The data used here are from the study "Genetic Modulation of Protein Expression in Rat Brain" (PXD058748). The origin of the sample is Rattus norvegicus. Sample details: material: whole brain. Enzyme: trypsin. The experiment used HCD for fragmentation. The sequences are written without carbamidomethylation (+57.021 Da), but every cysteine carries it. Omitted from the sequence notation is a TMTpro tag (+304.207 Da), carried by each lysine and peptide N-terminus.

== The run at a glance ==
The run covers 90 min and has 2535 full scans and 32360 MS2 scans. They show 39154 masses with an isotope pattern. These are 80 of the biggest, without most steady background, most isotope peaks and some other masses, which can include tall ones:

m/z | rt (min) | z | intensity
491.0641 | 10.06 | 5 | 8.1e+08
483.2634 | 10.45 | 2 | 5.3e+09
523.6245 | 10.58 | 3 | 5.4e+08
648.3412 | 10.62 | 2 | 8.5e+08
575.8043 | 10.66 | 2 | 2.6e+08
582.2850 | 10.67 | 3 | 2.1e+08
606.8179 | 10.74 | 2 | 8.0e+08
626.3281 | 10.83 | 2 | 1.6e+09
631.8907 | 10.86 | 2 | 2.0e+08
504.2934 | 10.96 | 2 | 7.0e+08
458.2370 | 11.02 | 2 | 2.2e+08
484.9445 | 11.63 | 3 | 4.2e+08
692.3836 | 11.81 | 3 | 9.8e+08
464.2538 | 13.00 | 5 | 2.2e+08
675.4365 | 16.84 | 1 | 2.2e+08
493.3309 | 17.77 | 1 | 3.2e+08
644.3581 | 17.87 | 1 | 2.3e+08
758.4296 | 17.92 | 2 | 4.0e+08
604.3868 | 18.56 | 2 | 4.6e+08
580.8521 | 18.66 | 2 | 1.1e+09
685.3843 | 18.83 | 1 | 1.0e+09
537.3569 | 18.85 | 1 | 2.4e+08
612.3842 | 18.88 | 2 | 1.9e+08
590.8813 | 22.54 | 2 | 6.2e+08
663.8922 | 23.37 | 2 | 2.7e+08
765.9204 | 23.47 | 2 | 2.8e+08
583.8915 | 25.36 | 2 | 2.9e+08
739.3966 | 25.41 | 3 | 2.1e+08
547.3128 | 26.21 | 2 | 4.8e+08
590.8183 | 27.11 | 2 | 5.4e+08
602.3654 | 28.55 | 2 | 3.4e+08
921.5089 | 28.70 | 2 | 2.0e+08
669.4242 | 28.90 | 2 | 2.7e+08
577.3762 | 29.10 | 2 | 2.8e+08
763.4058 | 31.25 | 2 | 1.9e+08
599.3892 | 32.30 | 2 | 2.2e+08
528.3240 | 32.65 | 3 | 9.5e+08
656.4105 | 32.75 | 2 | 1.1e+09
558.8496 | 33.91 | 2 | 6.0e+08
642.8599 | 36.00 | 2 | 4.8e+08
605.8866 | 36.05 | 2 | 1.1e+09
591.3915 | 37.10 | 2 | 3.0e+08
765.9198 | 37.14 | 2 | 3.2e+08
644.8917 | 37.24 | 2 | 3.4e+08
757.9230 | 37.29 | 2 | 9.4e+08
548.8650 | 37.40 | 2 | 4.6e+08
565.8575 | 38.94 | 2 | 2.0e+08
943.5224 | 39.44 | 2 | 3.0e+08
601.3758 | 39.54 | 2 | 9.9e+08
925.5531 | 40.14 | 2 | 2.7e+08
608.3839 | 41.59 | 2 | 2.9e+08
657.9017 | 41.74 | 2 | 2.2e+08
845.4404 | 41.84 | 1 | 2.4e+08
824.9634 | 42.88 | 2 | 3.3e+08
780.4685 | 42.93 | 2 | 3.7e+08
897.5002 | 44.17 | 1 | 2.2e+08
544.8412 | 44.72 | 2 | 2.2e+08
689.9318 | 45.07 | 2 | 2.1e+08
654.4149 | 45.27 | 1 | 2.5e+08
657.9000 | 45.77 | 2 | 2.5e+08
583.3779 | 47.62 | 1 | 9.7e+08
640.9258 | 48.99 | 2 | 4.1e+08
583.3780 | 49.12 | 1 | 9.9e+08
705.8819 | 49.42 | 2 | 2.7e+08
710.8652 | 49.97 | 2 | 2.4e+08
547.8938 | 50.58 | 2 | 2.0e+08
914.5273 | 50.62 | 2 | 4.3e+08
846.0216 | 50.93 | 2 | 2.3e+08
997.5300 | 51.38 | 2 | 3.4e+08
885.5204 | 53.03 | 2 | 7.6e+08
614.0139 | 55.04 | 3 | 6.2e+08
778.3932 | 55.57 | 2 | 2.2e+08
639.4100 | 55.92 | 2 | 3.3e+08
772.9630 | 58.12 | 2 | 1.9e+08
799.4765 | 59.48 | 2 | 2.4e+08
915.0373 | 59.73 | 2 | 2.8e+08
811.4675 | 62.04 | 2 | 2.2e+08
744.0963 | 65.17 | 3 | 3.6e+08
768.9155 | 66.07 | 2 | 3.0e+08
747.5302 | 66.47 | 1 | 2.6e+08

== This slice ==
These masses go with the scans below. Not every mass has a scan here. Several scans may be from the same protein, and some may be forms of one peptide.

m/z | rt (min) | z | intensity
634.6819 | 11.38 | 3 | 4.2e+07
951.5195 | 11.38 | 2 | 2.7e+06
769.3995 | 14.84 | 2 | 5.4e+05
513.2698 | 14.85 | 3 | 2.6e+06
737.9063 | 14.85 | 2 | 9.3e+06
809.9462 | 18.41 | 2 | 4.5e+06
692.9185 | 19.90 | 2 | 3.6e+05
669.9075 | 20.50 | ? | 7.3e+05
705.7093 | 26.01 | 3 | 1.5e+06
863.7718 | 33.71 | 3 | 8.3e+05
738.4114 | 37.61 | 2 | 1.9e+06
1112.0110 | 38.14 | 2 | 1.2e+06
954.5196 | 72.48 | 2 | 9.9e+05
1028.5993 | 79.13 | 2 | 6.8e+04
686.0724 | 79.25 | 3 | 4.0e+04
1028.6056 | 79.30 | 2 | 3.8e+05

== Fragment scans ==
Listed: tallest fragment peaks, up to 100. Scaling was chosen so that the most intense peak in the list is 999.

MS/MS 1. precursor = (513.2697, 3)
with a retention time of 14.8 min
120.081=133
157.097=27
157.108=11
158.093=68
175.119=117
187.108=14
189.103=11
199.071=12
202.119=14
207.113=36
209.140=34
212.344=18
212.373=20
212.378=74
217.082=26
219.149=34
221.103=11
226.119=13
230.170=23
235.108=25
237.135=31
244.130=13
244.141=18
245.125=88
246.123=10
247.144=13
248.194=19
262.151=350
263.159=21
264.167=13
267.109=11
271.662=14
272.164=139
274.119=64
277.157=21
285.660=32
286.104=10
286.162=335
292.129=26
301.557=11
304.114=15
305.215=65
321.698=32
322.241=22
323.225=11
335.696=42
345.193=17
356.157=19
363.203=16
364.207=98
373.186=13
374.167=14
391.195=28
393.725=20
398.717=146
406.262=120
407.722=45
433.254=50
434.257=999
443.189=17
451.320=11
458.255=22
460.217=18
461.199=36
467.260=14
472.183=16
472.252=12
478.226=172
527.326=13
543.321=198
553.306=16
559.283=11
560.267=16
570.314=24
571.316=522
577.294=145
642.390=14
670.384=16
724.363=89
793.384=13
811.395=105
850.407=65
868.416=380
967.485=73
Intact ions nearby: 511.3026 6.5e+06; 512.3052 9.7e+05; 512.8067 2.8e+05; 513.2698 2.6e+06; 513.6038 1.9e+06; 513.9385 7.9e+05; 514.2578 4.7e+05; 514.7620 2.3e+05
Matches:
1. EHVGSFVSESR, firm, 99%
From: Mitochondrial potassium channel ATP-binding subunit (Abcb8, Q5RKI8)
Matched peaks:
- y_1, 175.119
- y_2, 262.151
- y_3, 391.195
- y_4, 478.226
- y_5, 577.294
- y_6, 724.363
- y_7, 811.395
- y_8, 868.416
- y_9, 967.485
- b_1, 434.257
- b_2, 571.316
- b_2^2, 286.162
- b_3, 670.384
- b_3^2, 335.696
- b_4^2, 364.207
- b_5^2, 407.722
- y_1-H2O, 157.108
- y_1-NH3, 158.093
- y_2-H2O, 244.141
- y_2-NH3, 245.125
- y_3-H2O, 373.186
- y_3-NH3, 374.167
- y_4-H2O, 460.217
- y_4-NH3, 461.199
- y_5-H2O, 559.283
- y_5-NH3, 560.267
- y_7-H2O, 793.384
- y_8-H2O, 850.407
- b_2-H2O, 553.306
- b_2-H2O^2, 277.157
- b_5-H2O^2, 398.717
- b_6-H2O^2, 472.252
- a_1, 406.262
- a_2, 543.321
- a_3, 642.390
- int(VG), 157.097
- int(VS), 187.108
- int(SE-H2O), 199.071
- int(SF-CO), 207.113
- int(HV-CO), 209.140
- int(SE), 217.082
- int(FV-CO), 219.149
- int(VGS-H2O), 226.119
- int(SF), 235.108
- int(HV), 237.135
- int(VGS), 244.130
- int(FV), 247.144
- int(GSF-H2O), 274.119
- int(SES-H2O), 286.104
- int(GSF), 292.129
- int(SES), 304.114
- imm. F, 120.081
- cleaved tag, 305.215

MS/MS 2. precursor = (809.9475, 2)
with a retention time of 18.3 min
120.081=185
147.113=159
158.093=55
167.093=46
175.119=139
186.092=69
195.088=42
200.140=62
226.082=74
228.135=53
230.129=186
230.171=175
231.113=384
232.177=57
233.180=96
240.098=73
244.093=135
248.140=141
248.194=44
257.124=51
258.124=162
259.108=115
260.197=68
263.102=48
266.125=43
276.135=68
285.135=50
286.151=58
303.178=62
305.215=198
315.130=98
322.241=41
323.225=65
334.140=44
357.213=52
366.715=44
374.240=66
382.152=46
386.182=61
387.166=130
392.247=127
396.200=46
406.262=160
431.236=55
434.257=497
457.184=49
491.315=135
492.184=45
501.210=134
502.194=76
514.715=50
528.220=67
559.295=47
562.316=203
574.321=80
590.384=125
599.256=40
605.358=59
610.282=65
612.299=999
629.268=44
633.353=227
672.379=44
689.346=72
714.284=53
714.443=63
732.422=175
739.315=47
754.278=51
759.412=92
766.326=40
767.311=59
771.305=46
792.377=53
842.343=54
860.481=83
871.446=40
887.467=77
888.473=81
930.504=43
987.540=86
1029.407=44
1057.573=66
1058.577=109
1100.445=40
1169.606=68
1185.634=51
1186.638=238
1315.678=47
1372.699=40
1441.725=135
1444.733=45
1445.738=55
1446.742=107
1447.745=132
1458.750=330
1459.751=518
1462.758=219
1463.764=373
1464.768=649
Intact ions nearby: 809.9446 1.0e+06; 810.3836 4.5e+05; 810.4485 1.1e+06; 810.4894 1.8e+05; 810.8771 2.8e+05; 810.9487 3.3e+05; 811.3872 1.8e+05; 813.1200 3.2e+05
Matches:
1. EQAVQSLQQQR, firm, 99%
From: Early endosome antigen 1 (Eea1, A0A8I6AIN6)
Matched peaks:
- y_1, 175.119
- y_2, 303.178
- y_3, 431.236
- y_4, 559.295
- y_5, 672.379
- y_6, 759.412
- y_7, 887.467
- y_9, 1057.573
- y_10, 1185.634
- b_1, 434.257
- b_2, 562.316
- b_3, 633.353
- b_4, 732.422
- b_5, 860.481
- y_1-NH3, 158.093
- y_2-NH3, 286.151
- a_1, 406.262
- a_3, 605.358
- cleaved tag, 305.215
- y_7 isotope, 888.473

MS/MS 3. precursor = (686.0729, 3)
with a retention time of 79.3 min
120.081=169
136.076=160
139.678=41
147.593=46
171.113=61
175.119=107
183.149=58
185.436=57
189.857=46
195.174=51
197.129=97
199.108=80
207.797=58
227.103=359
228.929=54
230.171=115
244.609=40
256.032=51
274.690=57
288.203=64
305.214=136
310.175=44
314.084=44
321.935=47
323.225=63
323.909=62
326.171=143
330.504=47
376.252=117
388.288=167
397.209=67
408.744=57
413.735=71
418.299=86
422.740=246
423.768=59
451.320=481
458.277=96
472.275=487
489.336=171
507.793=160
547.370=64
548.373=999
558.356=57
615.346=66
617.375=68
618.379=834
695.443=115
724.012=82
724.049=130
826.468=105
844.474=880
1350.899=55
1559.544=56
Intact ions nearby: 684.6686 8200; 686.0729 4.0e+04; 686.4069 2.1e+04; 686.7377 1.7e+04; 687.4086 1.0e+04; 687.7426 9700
Matches:
1. ALEPEVAALYFPK, firm, 99%
From: phosphatidate phosphatase (Lpin2, A0A0G2JY62)
Matched peaks:
- y_1, 451.320
- y_2, 548.373
- y_2^2, 274.690
- y_3, 695.443
- b_1, 376.252
- b_2, 489.336
- b_3, 618.379
- b_5, 844.474
- b_5-H2O, 826.468
- int(VA), 171.113
- int(EP-CO), 199.108
- int(EP), 227.103
- int(PEV), 326.171
- int(PEVA), 397.209
- imm. F, 120.081
- imm. Y, 136.076
- cleaved tag, 305.214

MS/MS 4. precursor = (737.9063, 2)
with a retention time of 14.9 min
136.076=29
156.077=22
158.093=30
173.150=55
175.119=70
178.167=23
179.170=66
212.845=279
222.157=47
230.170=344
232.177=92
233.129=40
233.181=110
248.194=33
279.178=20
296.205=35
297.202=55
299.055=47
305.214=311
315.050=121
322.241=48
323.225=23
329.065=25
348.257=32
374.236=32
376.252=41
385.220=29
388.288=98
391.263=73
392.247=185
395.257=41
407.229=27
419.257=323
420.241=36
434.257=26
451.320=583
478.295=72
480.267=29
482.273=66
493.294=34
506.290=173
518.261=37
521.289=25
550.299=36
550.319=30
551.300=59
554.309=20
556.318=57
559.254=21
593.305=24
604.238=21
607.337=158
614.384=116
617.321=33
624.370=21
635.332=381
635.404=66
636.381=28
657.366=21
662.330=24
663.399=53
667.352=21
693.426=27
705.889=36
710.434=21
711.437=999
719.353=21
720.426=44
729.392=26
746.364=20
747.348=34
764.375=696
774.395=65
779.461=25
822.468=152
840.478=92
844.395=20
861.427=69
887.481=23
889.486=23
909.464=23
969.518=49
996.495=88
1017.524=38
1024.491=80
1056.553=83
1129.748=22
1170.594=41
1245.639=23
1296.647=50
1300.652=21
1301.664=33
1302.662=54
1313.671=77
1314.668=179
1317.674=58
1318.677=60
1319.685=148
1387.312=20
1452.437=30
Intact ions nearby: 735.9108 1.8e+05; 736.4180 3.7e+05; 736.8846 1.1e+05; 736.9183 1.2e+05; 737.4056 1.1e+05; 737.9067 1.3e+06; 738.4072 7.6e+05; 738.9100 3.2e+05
Matches:
1. NSEEPYK, firm, 99%
From: protein-tyrosine-phosphatase (Ptprd, A0ABK0LD14)
Matched peaks:
- y_1, 451.320
- y_2, 614.384
- y_3, 711.437
- y_4, 840.478
- y_5, 969.518
- y_6, 1056.553
- b_1, 419.257
- b_2, 506.290
- b_3, 635.332
- b_4, 764.375
- b_5, 861.427
- b_6, 1024.491
- y_3-H2O, 693.426
- y_4-H2O, 822.468
- b_3-H2O, 617.321
- b_4-H2O, 746.364
- b_4-NH3, 747.348
- b_5-NH3, 844.395
- a_1, 391.263
- a_2, 478.295
- a_3, 607.337
- a_6, 996.495
- prec-NH3^2, 729.392
- imm. Y, 136.076
- cleaved tag, 305.214

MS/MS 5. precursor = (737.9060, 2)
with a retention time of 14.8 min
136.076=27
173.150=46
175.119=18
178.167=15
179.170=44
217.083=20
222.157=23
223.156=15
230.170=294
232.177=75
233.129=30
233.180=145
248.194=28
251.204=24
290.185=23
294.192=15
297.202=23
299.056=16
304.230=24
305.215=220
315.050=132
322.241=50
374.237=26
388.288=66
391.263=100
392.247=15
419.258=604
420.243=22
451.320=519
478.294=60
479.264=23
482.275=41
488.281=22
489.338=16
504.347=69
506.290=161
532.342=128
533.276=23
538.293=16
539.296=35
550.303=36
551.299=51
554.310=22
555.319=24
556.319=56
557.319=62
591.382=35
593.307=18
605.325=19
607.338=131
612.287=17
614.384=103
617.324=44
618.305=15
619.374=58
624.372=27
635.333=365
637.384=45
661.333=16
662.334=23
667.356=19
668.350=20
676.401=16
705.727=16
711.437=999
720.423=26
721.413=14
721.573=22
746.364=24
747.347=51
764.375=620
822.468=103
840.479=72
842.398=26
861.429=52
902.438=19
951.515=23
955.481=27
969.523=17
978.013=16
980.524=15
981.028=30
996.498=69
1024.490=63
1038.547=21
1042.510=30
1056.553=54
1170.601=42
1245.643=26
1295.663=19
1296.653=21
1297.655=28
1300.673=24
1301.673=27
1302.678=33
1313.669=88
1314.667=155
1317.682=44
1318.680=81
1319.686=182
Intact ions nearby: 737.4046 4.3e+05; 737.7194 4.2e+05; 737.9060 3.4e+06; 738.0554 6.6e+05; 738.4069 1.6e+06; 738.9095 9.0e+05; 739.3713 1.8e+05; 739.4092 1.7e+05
The same precursor as scan 4 and at about the same time. Recurring here: scan 4's b_5, b_6, y_1, y_2, y_3, y_4, y_5 and y_6.
Matches:
1. NSEEPYK, firm, 99%
From: protein-tyrosine-phosphatase (Ptprd, A0ABK0LD14)
Matched peaks:
- y_1, 451.320
- y_2, 614.384
- y_3, 711.437
- y_4, 840.479
- y_5, 969.523
- y_6, 1056.553
- b_1, 419.258
- b_2, 506.290
- b_3, 635.333
- b_4, 764.375
- b_5, 861.429
- b_6, 1024.490
- y_4-H2O, 822.468
- y_5-H2O, 951.515
- y_6-H2O, 1038.547
- b_2-H2O, 488.281
- b_3-H2O, 617.324
- b_3-NH3, 618.305
- b_4-H2O, 746.364
- b_4-NH3, 747.347
- a_1, 391.263
- a_2, 478.294
- a_3, 607.338
- a_6, 996.498
- int(SE), 217.083
- imm. Y, 136.076
- cleaved tag, 305.215

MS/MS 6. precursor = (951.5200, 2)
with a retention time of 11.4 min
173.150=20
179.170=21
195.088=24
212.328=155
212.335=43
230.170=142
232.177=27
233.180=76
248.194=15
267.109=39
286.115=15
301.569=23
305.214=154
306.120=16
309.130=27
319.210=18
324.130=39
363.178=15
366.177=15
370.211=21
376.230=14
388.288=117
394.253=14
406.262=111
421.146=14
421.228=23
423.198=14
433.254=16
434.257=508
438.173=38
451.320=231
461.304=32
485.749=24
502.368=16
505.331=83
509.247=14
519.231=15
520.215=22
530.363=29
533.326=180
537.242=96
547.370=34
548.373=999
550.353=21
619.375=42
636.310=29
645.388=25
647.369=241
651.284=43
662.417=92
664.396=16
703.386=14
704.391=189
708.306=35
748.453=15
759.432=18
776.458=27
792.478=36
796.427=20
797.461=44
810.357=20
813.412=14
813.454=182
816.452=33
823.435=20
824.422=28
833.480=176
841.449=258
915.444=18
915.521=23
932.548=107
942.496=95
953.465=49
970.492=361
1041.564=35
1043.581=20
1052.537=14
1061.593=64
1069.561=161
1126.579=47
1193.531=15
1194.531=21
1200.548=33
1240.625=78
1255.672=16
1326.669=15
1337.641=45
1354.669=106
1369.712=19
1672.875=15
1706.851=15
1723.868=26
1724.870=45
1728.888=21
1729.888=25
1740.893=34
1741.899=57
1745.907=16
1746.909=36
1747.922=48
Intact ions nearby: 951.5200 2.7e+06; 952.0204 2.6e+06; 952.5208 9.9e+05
Matches:
1. EVNGHEVGNNPK, firm, 99%
From: Protein associated with LIN7 2, MAGUK p55 family member (Pals2, B5DFE0)
Matched peaks:
- y_1, 451.320
- y_2, 548.373
- y_3, 662.417
- y_4, 776.458
- y_5, 833.480
- y_6, 932.548
- y_7, 1061.593
- y_9, 1255.672
- y_10, 1369.712
- b_1, 434.257
- b_2, 533.326
- b_3, 647.369
- b_4, 704.391
- b_5, 841.449
- b_6, 970.492
- b_6^2, 485.749
- b_7, 1069.561
- b_8, 1126.579
- b_9, 1240.625
- b_10, 1354.669
- y_2-H2O, 530.363
- y_3-NH3, 645.388
- y_4-NH3, 759.432
- y_5-NH3, 816.452
- y_6-NH3, 915.521
- y_7-H2O, 1043.581
- b_5-H2O, 823.435
- b_5-NH3, 824.422
- b_6-NH3, 953.465
- b_7-NH3, 1052.537
- b_10-NH3, 1337.641
- a_1, 406.262
- a_2, 505.331
- a_3, 619.375
- a_5, 813.454
- a_6, 942.496
- a_7, 1041.564
- a_10, 1326.669
- int(GH), 195.088
- int(HE), 267.109
- int(GNN), 286.115
- int(GHE-H2O), 306.120
- int(NGH), 309.130
- int(GHE), 324.130
- int(HEV), 366.177
- int(GHEV), 423.198
- int(NGHE), 438.173
- cleaved tag, 305.214

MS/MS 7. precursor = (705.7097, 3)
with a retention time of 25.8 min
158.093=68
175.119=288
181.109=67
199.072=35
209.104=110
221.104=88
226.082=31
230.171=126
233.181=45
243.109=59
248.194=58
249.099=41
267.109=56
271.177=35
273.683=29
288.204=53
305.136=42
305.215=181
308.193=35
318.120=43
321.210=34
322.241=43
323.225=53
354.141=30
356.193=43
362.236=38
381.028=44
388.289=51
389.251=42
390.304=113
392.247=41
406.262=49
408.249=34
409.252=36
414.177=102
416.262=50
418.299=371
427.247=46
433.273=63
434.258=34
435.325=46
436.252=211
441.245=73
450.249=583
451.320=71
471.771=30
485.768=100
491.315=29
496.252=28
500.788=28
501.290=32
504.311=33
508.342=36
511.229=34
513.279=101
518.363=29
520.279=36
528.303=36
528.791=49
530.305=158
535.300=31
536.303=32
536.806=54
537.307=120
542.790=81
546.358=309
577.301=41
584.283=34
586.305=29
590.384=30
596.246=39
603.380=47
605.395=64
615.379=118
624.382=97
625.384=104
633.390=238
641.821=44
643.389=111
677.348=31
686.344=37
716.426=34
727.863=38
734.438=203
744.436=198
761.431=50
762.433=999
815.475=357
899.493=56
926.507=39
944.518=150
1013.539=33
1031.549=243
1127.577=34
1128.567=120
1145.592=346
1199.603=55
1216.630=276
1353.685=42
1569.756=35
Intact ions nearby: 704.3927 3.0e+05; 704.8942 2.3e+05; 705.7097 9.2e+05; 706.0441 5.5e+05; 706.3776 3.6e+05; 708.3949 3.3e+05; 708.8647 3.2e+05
Matches:
1. LQSEHANSEATINQLR, firm, 99%
From: Early endosome antigen 1 (Eea1, A0A8I6AIN6)
Matched peaks:
- y_1, 175.119
- y_2, 288.204
- y_3, 416.262
- y_4, 530.305
- y_5, 643.389
- y_6, 744.436
- y_7, 815.475
- y_8, 944.518
- y_9, 1031.549
- y_10, 1145.592
- y_11, 1216.630
- y_12, 1353.685
- y_12^2, 677.348
- y_14, 1569.756
- b_1, 418.299
- b_2, 546.358
- b_3, 633.390
- b_4, 762.433
- b_5, 899.493
- b_5^2, 450.249
- b_6^2, 485.768
- b_7^2, 542.790
- b_8^2, 586.305
- b_10^2, 686.344
- y_1-NH3, 158.093
- y_2-NH3, 271.177
- y_4-NH3, 513.279
- y_8-H2O, 926.507
- y_9-H2O, 1013.539
- y_10-H2O, 1127.577
- y_10-NH3, 1128.567
- y_11-NH3, 1199.603
- b_3-H2O, 615.379
- b_5-H2O^2, 441.245
- b_8-H2O^2, 577.301
- b_9-H2O^2, 641.821
- b_11-H2O^2, 727.863
- a_1, 390.304
- a_2, 518.363
- a_3, 605.395
- a_4, 734.438
- int(HA-CO), 181.109
- int(HA), 209.104
- int(NQ), 243.109
- int(EH-H2O), 249.099
- int(EH), 267.109
- int(SEH), 354.141
- int(INQ), 356.193
- cleaved tag, 305.215

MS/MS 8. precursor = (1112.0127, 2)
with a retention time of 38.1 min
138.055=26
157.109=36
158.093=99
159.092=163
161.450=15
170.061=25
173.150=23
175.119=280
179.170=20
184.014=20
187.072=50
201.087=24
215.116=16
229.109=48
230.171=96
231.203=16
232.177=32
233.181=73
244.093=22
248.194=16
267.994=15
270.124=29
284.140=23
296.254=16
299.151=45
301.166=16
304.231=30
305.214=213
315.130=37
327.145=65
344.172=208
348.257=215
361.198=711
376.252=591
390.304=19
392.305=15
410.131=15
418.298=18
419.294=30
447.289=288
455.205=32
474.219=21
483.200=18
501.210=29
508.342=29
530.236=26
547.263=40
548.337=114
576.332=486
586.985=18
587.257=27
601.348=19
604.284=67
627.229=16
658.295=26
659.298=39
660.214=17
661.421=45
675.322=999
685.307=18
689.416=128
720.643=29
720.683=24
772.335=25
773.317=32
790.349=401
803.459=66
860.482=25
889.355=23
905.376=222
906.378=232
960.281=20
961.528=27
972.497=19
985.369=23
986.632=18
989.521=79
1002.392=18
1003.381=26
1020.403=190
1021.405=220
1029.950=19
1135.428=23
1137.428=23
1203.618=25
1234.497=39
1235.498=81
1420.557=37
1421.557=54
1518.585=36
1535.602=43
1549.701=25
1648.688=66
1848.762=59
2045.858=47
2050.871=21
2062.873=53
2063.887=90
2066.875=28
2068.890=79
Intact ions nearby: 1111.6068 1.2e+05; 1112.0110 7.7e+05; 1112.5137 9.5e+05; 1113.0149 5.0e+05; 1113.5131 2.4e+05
Matches:
1. AAEINGEVDDDDAGGEWR, firm, 99%
From: Unconventional myosin-XVIIIa (Myo18a, D3ZFD0)
Matched peaks:
- y_1, 175.119
- y_2, 361.198
- y_4, 547.263
- y_5, 604.284
- y_6, 675.322
- y_7, 790.349
- y_8, 905.376
- y_9, 1020.403
- y_10, 1135.428
- y_11, 1234.497
- y_13, 1420.557
- b_1, 376.252
- b_2, 447.289
- b_3, 576.332
- b_4, 689.416
- b_5, 803.459
- b_6, 860.482
- b_7, 989.521
- b_9, 1203.618
- y_1-H2O, 157.109
- y_1-NH3, 158.093
- y_2-NH3, 344.172
- y_4-NH3, 530.236
- y_5-NH3, 587.257
- y_6-NH3, 658.295
- y_7-H2O, 772.335
- y_7-NH3, 773.317
- y_9-H2O, 1002.392
- y_9-NH3, 1003.381
- b_7-NH3, 972.497
- a_1, 348.257
- a_2, 419.294
- a_3, 548.337
- a_4, 661.421
- a_7, 961.528
- int(GE), 187.072
- int(AE), 201.087
- int(DAG), 244.093
- int(AGGE), 315.130
- imm. W, 159.092
- cleaved tag, 305.214
- y_8 isotope, 906.378
- y_9 isotope, 1021.405
- y_13 isotope, 1421.557

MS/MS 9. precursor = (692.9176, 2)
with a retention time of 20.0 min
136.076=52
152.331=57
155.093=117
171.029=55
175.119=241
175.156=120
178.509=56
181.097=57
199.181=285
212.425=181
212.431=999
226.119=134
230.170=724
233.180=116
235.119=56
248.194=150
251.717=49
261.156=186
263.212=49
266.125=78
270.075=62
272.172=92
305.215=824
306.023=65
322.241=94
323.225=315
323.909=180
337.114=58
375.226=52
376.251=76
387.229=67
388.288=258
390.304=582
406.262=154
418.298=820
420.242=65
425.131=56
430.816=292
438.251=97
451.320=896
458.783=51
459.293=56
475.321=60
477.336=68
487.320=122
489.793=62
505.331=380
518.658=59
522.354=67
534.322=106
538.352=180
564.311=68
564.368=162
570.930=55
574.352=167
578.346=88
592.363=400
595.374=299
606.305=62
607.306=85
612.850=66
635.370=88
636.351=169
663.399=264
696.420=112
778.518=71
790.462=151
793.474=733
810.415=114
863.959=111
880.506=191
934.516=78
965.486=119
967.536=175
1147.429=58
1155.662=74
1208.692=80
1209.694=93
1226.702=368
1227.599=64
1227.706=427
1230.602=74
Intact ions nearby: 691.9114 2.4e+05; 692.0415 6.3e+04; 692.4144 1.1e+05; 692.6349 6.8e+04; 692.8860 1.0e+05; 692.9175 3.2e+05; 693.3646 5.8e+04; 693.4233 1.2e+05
Matches:
1. ISSPTGSK, firm, 99%
From: Prohibitin-2 (Phb2, Q5XIH7)
Matched peaks:
- y_1, 451.320
- y_2, 538.352
- y_3, 595.374
- y_4, 696.420
- y_5, 793.474
- y_6, 880.506
- y_7, 967.536
- b_1, 418.298
- b_2, 505.331
- b_3, 592.363
- b_5, 790.462
- b_7, 934.516
- y_3-NH3, 578.346
- b_2-H2O, 487.320
- b_3-H2O, 574.352
- a_1, 390.304
- a_2, 477.336
- a_3, 564.368
- cleaved tag, 305.215

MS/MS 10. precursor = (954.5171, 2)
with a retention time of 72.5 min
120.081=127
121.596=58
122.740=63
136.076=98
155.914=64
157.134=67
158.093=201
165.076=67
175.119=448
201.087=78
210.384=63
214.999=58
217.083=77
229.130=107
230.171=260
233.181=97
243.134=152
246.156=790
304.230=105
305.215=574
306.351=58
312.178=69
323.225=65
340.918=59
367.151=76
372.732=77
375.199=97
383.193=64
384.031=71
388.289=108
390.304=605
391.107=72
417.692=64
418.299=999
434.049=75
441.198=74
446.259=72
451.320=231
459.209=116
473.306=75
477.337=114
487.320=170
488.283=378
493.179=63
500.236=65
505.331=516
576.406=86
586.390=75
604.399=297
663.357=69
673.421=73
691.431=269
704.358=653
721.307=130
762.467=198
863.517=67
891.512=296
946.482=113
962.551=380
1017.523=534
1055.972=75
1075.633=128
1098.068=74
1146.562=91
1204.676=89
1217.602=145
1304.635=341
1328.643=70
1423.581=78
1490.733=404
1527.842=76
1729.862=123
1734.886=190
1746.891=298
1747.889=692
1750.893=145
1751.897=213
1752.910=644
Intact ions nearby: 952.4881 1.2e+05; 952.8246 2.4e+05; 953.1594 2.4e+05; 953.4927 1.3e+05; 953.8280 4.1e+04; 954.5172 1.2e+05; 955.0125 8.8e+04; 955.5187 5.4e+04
Matches:
1. LSVSAEALESELEAR, firm, 99%
From: Leucine rich repeat containing 58 (Lrrc58, A0ABK0LTN7)
Matched peaks:
- y_1, 175.119
- y_2, 246.156
- y_3, 375.199
- y_4, 488.283
- y_6, 704.358
- y_8, 946.482
- y_9, 1017.523
- y_10, 1146.562
- y_11, 1217.602
- y_12, 1304.635
- y_14, 1490.733
- b_1, 418.299
- b_2, 505.331
- b_3, 604.399
- b_4, 691.431
- b_5, 762.467
- b_6, 891.512
- b_7, 962.551
- b_8, 1075.633
- b_9, 1204.676
- y_1-NH3, 158.093
- y_2-NH3, 229.130
- b_2-H2O, 487.320
- b_3-H2O, 586.390
- b_4-H2O, 673.421
- a_1, 390.304
- a_2, 477.337
- a_3, 576.406
- a_6, 863.517
- int(AE), 201.087
- int(ES), 217.083
- int(LE), 243.134
- int(LESE), 459.209
- cleaved tag, 305.215

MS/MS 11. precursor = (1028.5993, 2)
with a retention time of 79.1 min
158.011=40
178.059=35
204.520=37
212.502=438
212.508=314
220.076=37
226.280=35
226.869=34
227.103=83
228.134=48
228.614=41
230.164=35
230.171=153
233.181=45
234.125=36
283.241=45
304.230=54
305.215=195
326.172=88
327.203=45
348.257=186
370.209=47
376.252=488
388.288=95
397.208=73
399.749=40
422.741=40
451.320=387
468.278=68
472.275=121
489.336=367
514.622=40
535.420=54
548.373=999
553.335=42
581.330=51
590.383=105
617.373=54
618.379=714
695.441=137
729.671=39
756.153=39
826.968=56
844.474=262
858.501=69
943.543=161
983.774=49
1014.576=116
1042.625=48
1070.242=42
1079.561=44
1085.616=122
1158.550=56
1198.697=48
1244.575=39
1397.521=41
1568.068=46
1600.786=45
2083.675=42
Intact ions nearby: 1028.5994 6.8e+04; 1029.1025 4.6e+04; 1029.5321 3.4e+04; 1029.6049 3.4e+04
The same neutral mass as scan 3, at another charge and at about the same time. Recurring here: scan 3's b_1, b_2, b_3, b_5, y_1, y_2 and y_3.
Matches:
1. ALEPEVAALYFPK, firm, 99%
From: phosphatidate phosphatase (Lpin2, A0A0G2JY62)
Matched peaks:
- y_1, 451.320
- y_2, 548.373
- y_3, 695.441
- y_4, 858.501
- y_6, 1042.625
- b_1, 376.252
- b_2, 489.336
- b_3, 618.379
- b_5, 844.474
- b_6, 943.543
- b_7, 1014.576
- b_8, 1085.616
- b_9, 1198.697
- a_1, 348.257
- a_3, 590.383
- int(EP), 227.103
- int(PEV), 326.172
- int(PEVA), 397.208
- int(PEVAAL), 581.330
- cleaved tag, 305.215

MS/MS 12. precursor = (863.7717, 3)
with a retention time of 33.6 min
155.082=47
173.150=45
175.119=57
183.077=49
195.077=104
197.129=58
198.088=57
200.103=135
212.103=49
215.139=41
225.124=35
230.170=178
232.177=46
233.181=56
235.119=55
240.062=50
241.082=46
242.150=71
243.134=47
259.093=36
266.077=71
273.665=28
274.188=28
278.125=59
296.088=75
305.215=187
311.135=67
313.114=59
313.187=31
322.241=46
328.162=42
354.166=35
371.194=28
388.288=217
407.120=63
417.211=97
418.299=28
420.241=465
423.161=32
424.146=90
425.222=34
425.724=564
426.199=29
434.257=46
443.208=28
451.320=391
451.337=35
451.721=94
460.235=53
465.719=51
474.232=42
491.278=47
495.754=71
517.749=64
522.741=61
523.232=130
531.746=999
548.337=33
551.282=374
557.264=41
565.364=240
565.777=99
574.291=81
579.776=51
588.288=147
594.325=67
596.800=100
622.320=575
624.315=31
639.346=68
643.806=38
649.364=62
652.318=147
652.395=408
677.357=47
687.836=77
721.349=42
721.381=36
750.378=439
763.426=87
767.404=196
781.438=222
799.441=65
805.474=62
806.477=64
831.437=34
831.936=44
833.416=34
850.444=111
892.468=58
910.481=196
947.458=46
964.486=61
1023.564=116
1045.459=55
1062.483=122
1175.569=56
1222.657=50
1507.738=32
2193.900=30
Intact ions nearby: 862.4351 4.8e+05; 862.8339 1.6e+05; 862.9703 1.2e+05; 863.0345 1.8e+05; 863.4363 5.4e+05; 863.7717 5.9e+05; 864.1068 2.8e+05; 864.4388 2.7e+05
Matches:
1. DMAQM[Oxidation]NDLQAQLEESNK, good, 90%
From: Unconventional myosin-XVIIIa (Myo18a, D3ZFD0)
Matched peaks:
- y_1, 451.320
- y_2, 565.364
- y_3, 652.395
- y_4, 781.438
- y_5, 910.481
- y_6, 1023.564
- y_8, 1222.657
- b_1, 420.241
- b_2, 551.282
- b_3, 622.320
- b_4, 750.378
- y_2-NH3, 548.337
- y_4-H2O, 763.426
- y_5-H2O, 892.468
- b_5-CH4SO, 833.416
- b_6-CH4SO, 947.458
- b_7-CH4SO, 1062.483
- b_8-CH4SO, 1175.569
- a_3, 594.325
- int(LQA), 313.187
- int(QAQ), 328.162
- int(QLE), 371.194
- cleaved tag, 305.215

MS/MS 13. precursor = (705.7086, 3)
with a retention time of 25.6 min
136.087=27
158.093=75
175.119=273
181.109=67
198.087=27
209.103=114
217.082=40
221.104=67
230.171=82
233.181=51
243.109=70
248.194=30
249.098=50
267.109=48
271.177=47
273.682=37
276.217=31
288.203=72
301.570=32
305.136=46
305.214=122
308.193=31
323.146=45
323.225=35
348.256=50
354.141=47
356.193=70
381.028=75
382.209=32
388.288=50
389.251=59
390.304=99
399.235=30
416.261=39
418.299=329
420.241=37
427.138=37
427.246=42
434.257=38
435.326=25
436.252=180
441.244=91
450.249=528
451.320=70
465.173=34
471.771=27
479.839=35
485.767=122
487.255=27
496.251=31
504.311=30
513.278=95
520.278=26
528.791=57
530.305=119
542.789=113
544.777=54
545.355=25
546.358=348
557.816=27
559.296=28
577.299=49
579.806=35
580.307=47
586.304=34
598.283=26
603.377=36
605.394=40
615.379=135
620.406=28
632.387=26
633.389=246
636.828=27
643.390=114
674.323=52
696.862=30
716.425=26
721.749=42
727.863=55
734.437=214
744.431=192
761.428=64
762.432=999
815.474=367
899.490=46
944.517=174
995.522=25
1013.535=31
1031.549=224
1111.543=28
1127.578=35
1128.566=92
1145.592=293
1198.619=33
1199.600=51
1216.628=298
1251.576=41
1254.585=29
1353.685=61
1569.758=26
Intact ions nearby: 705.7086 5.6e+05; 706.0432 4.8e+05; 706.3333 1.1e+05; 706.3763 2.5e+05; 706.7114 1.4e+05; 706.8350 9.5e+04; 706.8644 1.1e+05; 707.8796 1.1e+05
Same precursor as scan 7 and at about the same time. Recurring here: scan 7's y_6, y_7, y_8, y_9, y_10, y_11, y_12 and y_14.
Matches:
1. LQSEHANSEATINQLR, firm, 99%
From: Early endosome antigen 1 (Eea1, A0A8I6AIN6)
Matched peaks:
- y_1, 175.119
- y_2, 288.203
- y_3, 416.261
- y_4, 530.305
- y_5, 643.390
- y_6, 744.431
- y_7, 815.474
- y_8, 944.517
- y_9, 1031.549
- y_10, 1145.592
- y_11, 1216.628
- y_12, 1353.685
- y_14, 1569.758
- b_1, 418.299
- b_2, 546.358
- b_3, 633.389
- b_4, 762.432
- b_5, 899.490
- b_5^2, 450.249
- b_6^2, 485.767
- b_7^2, 542.789
- b_8^2, 586.304
- y_1-NH3, 158.093
- y_2-NH3, 271.177
- y_3-NH3, 399.235
- y_4-NH3, 513.278
- y_9-H2O, 1013.535
- y_10-H2O, 1127.578
- y_10-NH3, 1128.566
- y_11-H2O, 1198.619
- y_11-NH3, 1199.600
- b_3-H2O, 615.379
- b_5-H2O^2, 441.244
- b_8-H2O^2, 577.299
- b_11-H2O^2, 727.863
- a_1, 390.304
- a_3, 605.394
- a_4, 734.437
- int(HA-CO), 181.109
- int(HA), 209.103
- int(SE), 217.082
- int(NQ), 243.109
- int(EH-H2O), 249.098
- int(EH), 267.109
- int(HAN), 323.146
- int(SEH), 354.141
- int(INQ), 356.193
- cleaved tag, 305.214

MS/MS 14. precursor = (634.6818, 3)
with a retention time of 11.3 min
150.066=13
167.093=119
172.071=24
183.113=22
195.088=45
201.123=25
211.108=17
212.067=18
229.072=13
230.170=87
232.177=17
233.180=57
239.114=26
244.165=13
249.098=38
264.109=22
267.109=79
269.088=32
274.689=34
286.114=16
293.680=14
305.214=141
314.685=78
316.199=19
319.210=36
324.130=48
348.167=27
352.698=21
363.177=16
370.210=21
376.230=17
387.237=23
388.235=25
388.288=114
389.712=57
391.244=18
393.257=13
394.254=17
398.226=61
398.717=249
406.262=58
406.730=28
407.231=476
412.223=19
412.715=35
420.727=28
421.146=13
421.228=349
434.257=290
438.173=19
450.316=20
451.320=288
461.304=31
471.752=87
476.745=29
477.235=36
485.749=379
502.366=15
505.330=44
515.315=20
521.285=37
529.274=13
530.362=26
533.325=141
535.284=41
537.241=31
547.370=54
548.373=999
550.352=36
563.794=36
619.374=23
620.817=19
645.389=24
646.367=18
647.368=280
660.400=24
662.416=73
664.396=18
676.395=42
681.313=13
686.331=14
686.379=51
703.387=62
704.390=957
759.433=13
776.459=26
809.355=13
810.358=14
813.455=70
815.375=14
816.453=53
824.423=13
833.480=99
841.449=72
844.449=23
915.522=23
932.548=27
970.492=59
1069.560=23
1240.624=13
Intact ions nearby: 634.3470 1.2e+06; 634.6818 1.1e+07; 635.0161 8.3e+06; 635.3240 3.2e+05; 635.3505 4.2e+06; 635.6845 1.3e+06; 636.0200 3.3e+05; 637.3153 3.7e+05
Same neutral mass as scan 6, at another charge and at about the same time. Shared peaks include that scan's b_7, b_9, y_1, y_2, y_3, y_4, y_5 and y_6.
Matches:
1. EVNGHEVGNNPK, firm, 99%
From: Protein associated with LIN7 2, MAGUK p55 family member (Pals2, B5DFE0)
Matched peaks:
- y_1, 451.320
- y_2, 548.373
- y_2^2, 274.689
- y_3, 662.416
- y_4, 776.459
- y_5, 833.480
- y_6, 932.548
- b_1, 434.257
- b_2, 533.325
- b_3, 647.368
- b_4, 704.390
- b_5, 841.449
- b_5^2, 421.228
- b_6, 970.492
- b_6^2, 485.749
- b_7, 1069.560
- b_7^2, 535.284
- b_8^2, 563.794
- b_9, 1240.624
- b_9^2, 620.817
- y_2-H2O, 530.362
- y_3-NH3, 645.389
- y_4-NH3, 759.433
- y_5-NH3, 816.453
- y_6-NH3, 915.522
- b_2-H2O, 515.315
- b_4-H2O, 686.379
- b_5-NH3, 824.423
- b_5-H2O^2, 412.223
- b_5-NH3^2, 412.715
- b_6-H2O^2, 476.745
- b_6-NH3^2, 477.235
- a_1, 406.262
- a_2, 505.330
- a_3, 619.374
- a_4, 676.395
- a_5, 813.455
- int(GH-CO), 167.093
- int(NG), 172.071
- int(GH), 195.088
- int(HE-CO), 239.114
- int(HE-H2O), 249.098
- int(HE), 267.109
- int(GNN), 286.114
- int(GHE), 324.130
- int(NGHE), 438.173
- cleaved tag, 305.214

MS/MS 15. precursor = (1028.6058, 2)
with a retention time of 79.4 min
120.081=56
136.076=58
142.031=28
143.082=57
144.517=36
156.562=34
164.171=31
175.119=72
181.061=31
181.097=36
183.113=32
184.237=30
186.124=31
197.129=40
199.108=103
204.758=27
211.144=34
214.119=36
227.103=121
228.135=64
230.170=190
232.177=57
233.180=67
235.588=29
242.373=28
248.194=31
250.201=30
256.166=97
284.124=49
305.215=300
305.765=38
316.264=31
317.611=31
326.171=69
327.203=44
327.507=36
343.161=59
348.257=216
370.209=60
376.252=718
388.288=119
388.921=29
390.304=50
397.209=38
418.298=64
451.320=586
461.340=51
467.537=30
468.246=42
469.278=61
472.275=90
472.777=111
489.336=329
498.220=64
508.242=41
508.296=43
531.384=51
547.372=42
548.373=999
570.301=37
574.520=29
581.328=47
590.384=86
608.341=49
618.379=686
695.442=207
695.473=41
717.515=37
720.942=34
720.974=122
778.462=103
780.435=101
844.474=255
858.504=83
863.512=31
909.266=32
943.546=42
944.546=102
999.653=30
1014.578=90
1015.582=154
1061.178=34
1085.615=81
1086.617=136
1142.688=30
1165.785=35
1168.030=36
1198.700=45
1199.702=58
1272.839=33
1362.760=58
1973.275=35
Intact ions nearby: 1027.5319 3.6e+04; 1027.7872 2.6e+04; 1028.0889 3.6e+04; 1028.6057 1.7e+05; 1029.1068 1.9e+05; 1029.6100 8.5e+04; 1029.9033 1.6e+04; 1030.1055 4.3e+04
Same neutral mass as scan 3, in a different charge state and at about the same time. Recurring here: scan 3's b_1, b_2, b_3, b_5, y_1, y_2 and y_3.
Matches:
1. ALEPEVAALYFPK, firm, 99%
From: phosphatidate phosphatase (Lpin2, A0A0G2JY62)
Matched peaks:
- y_1, 451.320
- y_2, 548.373
- y_3, 695.442
- y_4, 858.504
- b_1, 376.252
- b_2, 489.336
- b_3, 618.379
- b_5, 844.474
- b_6, 943.546
- b_7, 1014.578
- b_8, 1085.615
- b_9, 1198.700
- a_1, 348.257
- a_2, 461.340
- a_3, 590.384
- int(AA), 143.082
- int(EP-CO), 199.108
- int(EP), 227.103
- int(AAL), 256.166
- int(PEV), 326.171
- int(PEVA), 397.209
- int(PEVAA), 468.246
- int(PEVAAL), 581.328
- imm. F, 120.081
- imm. Y, 136.076
- cleaved tag, 305.215
- b_9 isotope, 1199.702

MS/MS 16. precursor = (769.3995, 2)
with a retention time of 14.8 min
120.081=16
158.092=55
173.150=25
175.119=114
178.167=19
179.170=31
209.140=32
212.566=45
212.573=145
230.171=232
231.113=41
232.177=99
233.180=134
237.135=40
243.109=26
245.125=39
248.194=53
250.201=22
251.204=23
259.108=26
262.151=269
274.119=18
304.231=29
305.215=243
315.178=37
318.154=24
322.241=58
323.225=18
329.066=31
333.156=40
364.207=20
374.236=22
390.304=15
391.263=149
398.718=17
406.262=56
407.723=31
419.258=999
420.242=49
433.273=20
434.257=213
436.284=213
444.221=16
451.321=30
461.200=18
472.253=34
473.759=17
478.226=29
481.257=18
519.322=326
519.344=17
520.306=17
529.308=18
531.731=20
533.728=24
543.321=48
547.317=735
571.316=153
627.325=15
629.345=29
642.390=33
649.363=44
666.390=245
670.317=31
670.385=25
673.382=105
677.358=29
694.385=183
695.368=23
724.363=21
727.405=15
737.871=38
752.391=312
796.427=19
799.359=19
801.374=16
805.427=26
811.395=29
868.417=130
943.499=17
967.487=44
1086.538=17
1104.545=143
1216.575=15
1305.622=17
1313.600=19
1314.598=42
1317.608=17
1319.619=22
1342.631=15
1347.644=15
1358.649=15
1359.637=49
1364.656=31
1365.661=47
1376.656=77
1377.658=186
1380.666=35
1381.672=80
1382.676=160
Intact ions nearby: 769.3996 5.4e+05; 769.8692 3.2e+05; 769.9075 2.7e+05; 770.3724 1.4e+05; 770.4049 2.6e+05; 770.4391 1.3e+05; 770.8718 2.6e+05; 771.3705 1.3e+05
Same neutral mass as scan 1, at another charge and at about the same time. The peaks in common include scan 1's b_5^2, y_1, y_2, y_4, y_6, y_7, y_8 and y_9.
Matches:
1. EHVGSFVSESR, firm, 99%
From: Mitochondrial potassium channel ATP-binding subunit (Abcb8, Q5RKI8)
Matched peaks:
- y_1, 175.119
- y_2, 262.151
- y_4, 478.226
- y_6, 724.363
- y_7, 811.395
- y_8, 868.417
- y_9, 967.487
- y_10, 1104.545
- b_1, 434.257
- b_2, 571.316
- b_3, 670.385
- b_4, 727.405
- b_5^2, 407.723
- b_6^2, 481.257
- y_1-NH3, 158.092
- y_2-NH3, 245.125
- y_4-NH3, 461.200
- y_10-H2O, 1086.538
- b_5-H2O, 796.427
- b_5-H2O^2, 398.718
- b_6-H2O, 943.499
- b_6-H2O^2, 472.253
- a_1, 406.262
- a_2, 543.321
- a_3, 642.390
- imm. F, 120.081
- cleaved tag, 305.215

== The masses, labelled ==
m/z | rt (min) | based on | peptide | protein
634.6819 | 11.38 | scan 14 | EVNGHEVGNNPK | Pals2
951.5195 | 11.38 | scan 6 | EVNGHEVGNNPK | Pals2
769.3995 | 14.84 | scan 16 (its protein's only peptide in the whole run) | EHVGSFVSESR | Abcb8 (rests on one peptide)
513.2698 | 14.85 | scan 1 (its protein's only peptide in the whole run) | EHVGSFVSESR | Abcb8 (rests on one peptide)
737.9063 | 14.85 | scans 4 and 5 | NSEEPYK | Ptprd
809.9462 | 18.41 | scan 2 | EQAVQSLQQQR | Eea1
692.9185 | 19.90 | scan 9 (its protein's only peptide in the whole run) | ISSPTGSK | Phb2 (rests on one peptide)
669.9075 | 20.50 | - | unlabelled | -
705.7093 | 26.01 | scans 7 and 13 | LQSEHANSEATINQLR | Eea1
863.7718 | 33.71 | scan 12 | DMAQM[Oxidation]NDLQAQLEESNK | Myo18a
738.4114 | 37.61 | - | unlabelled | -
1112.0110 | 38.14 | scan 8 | AAEINGEVDDDDAGGEWR | Myo18a
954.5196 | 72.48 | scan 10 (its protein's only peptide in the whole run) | LSVSAEALESELEAR | Lrrc58 (rests on one peptide)
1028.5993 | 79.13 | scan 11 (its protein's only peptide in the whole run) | ALEPEVAALYFPK | Lpin2 (rests on one peptide)
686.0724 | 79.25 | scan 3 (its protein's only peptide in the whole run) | ALEPEVAALYFPK | Lpin2 (rests on one peptide)
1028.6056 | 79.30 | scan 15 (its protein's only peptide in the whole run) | ALEPEVAALYFPK | Lpin2 (rests on one peptide)

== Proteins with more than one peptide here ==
- Scans 2, 7 and 13: 2 peptides of Early endosome antigen 1 (Eea1, A0A8I6AIN6). These scans cover residues 405-420 and 894-904 of its 1558 residues.
- Scans 8 and 12: 2 peptides of Unconventional myosin-XVIIIa (Myo18a, D3ZFD0). These scans cover residues 1345-1362 and 1762-1778 of its 2044 residues.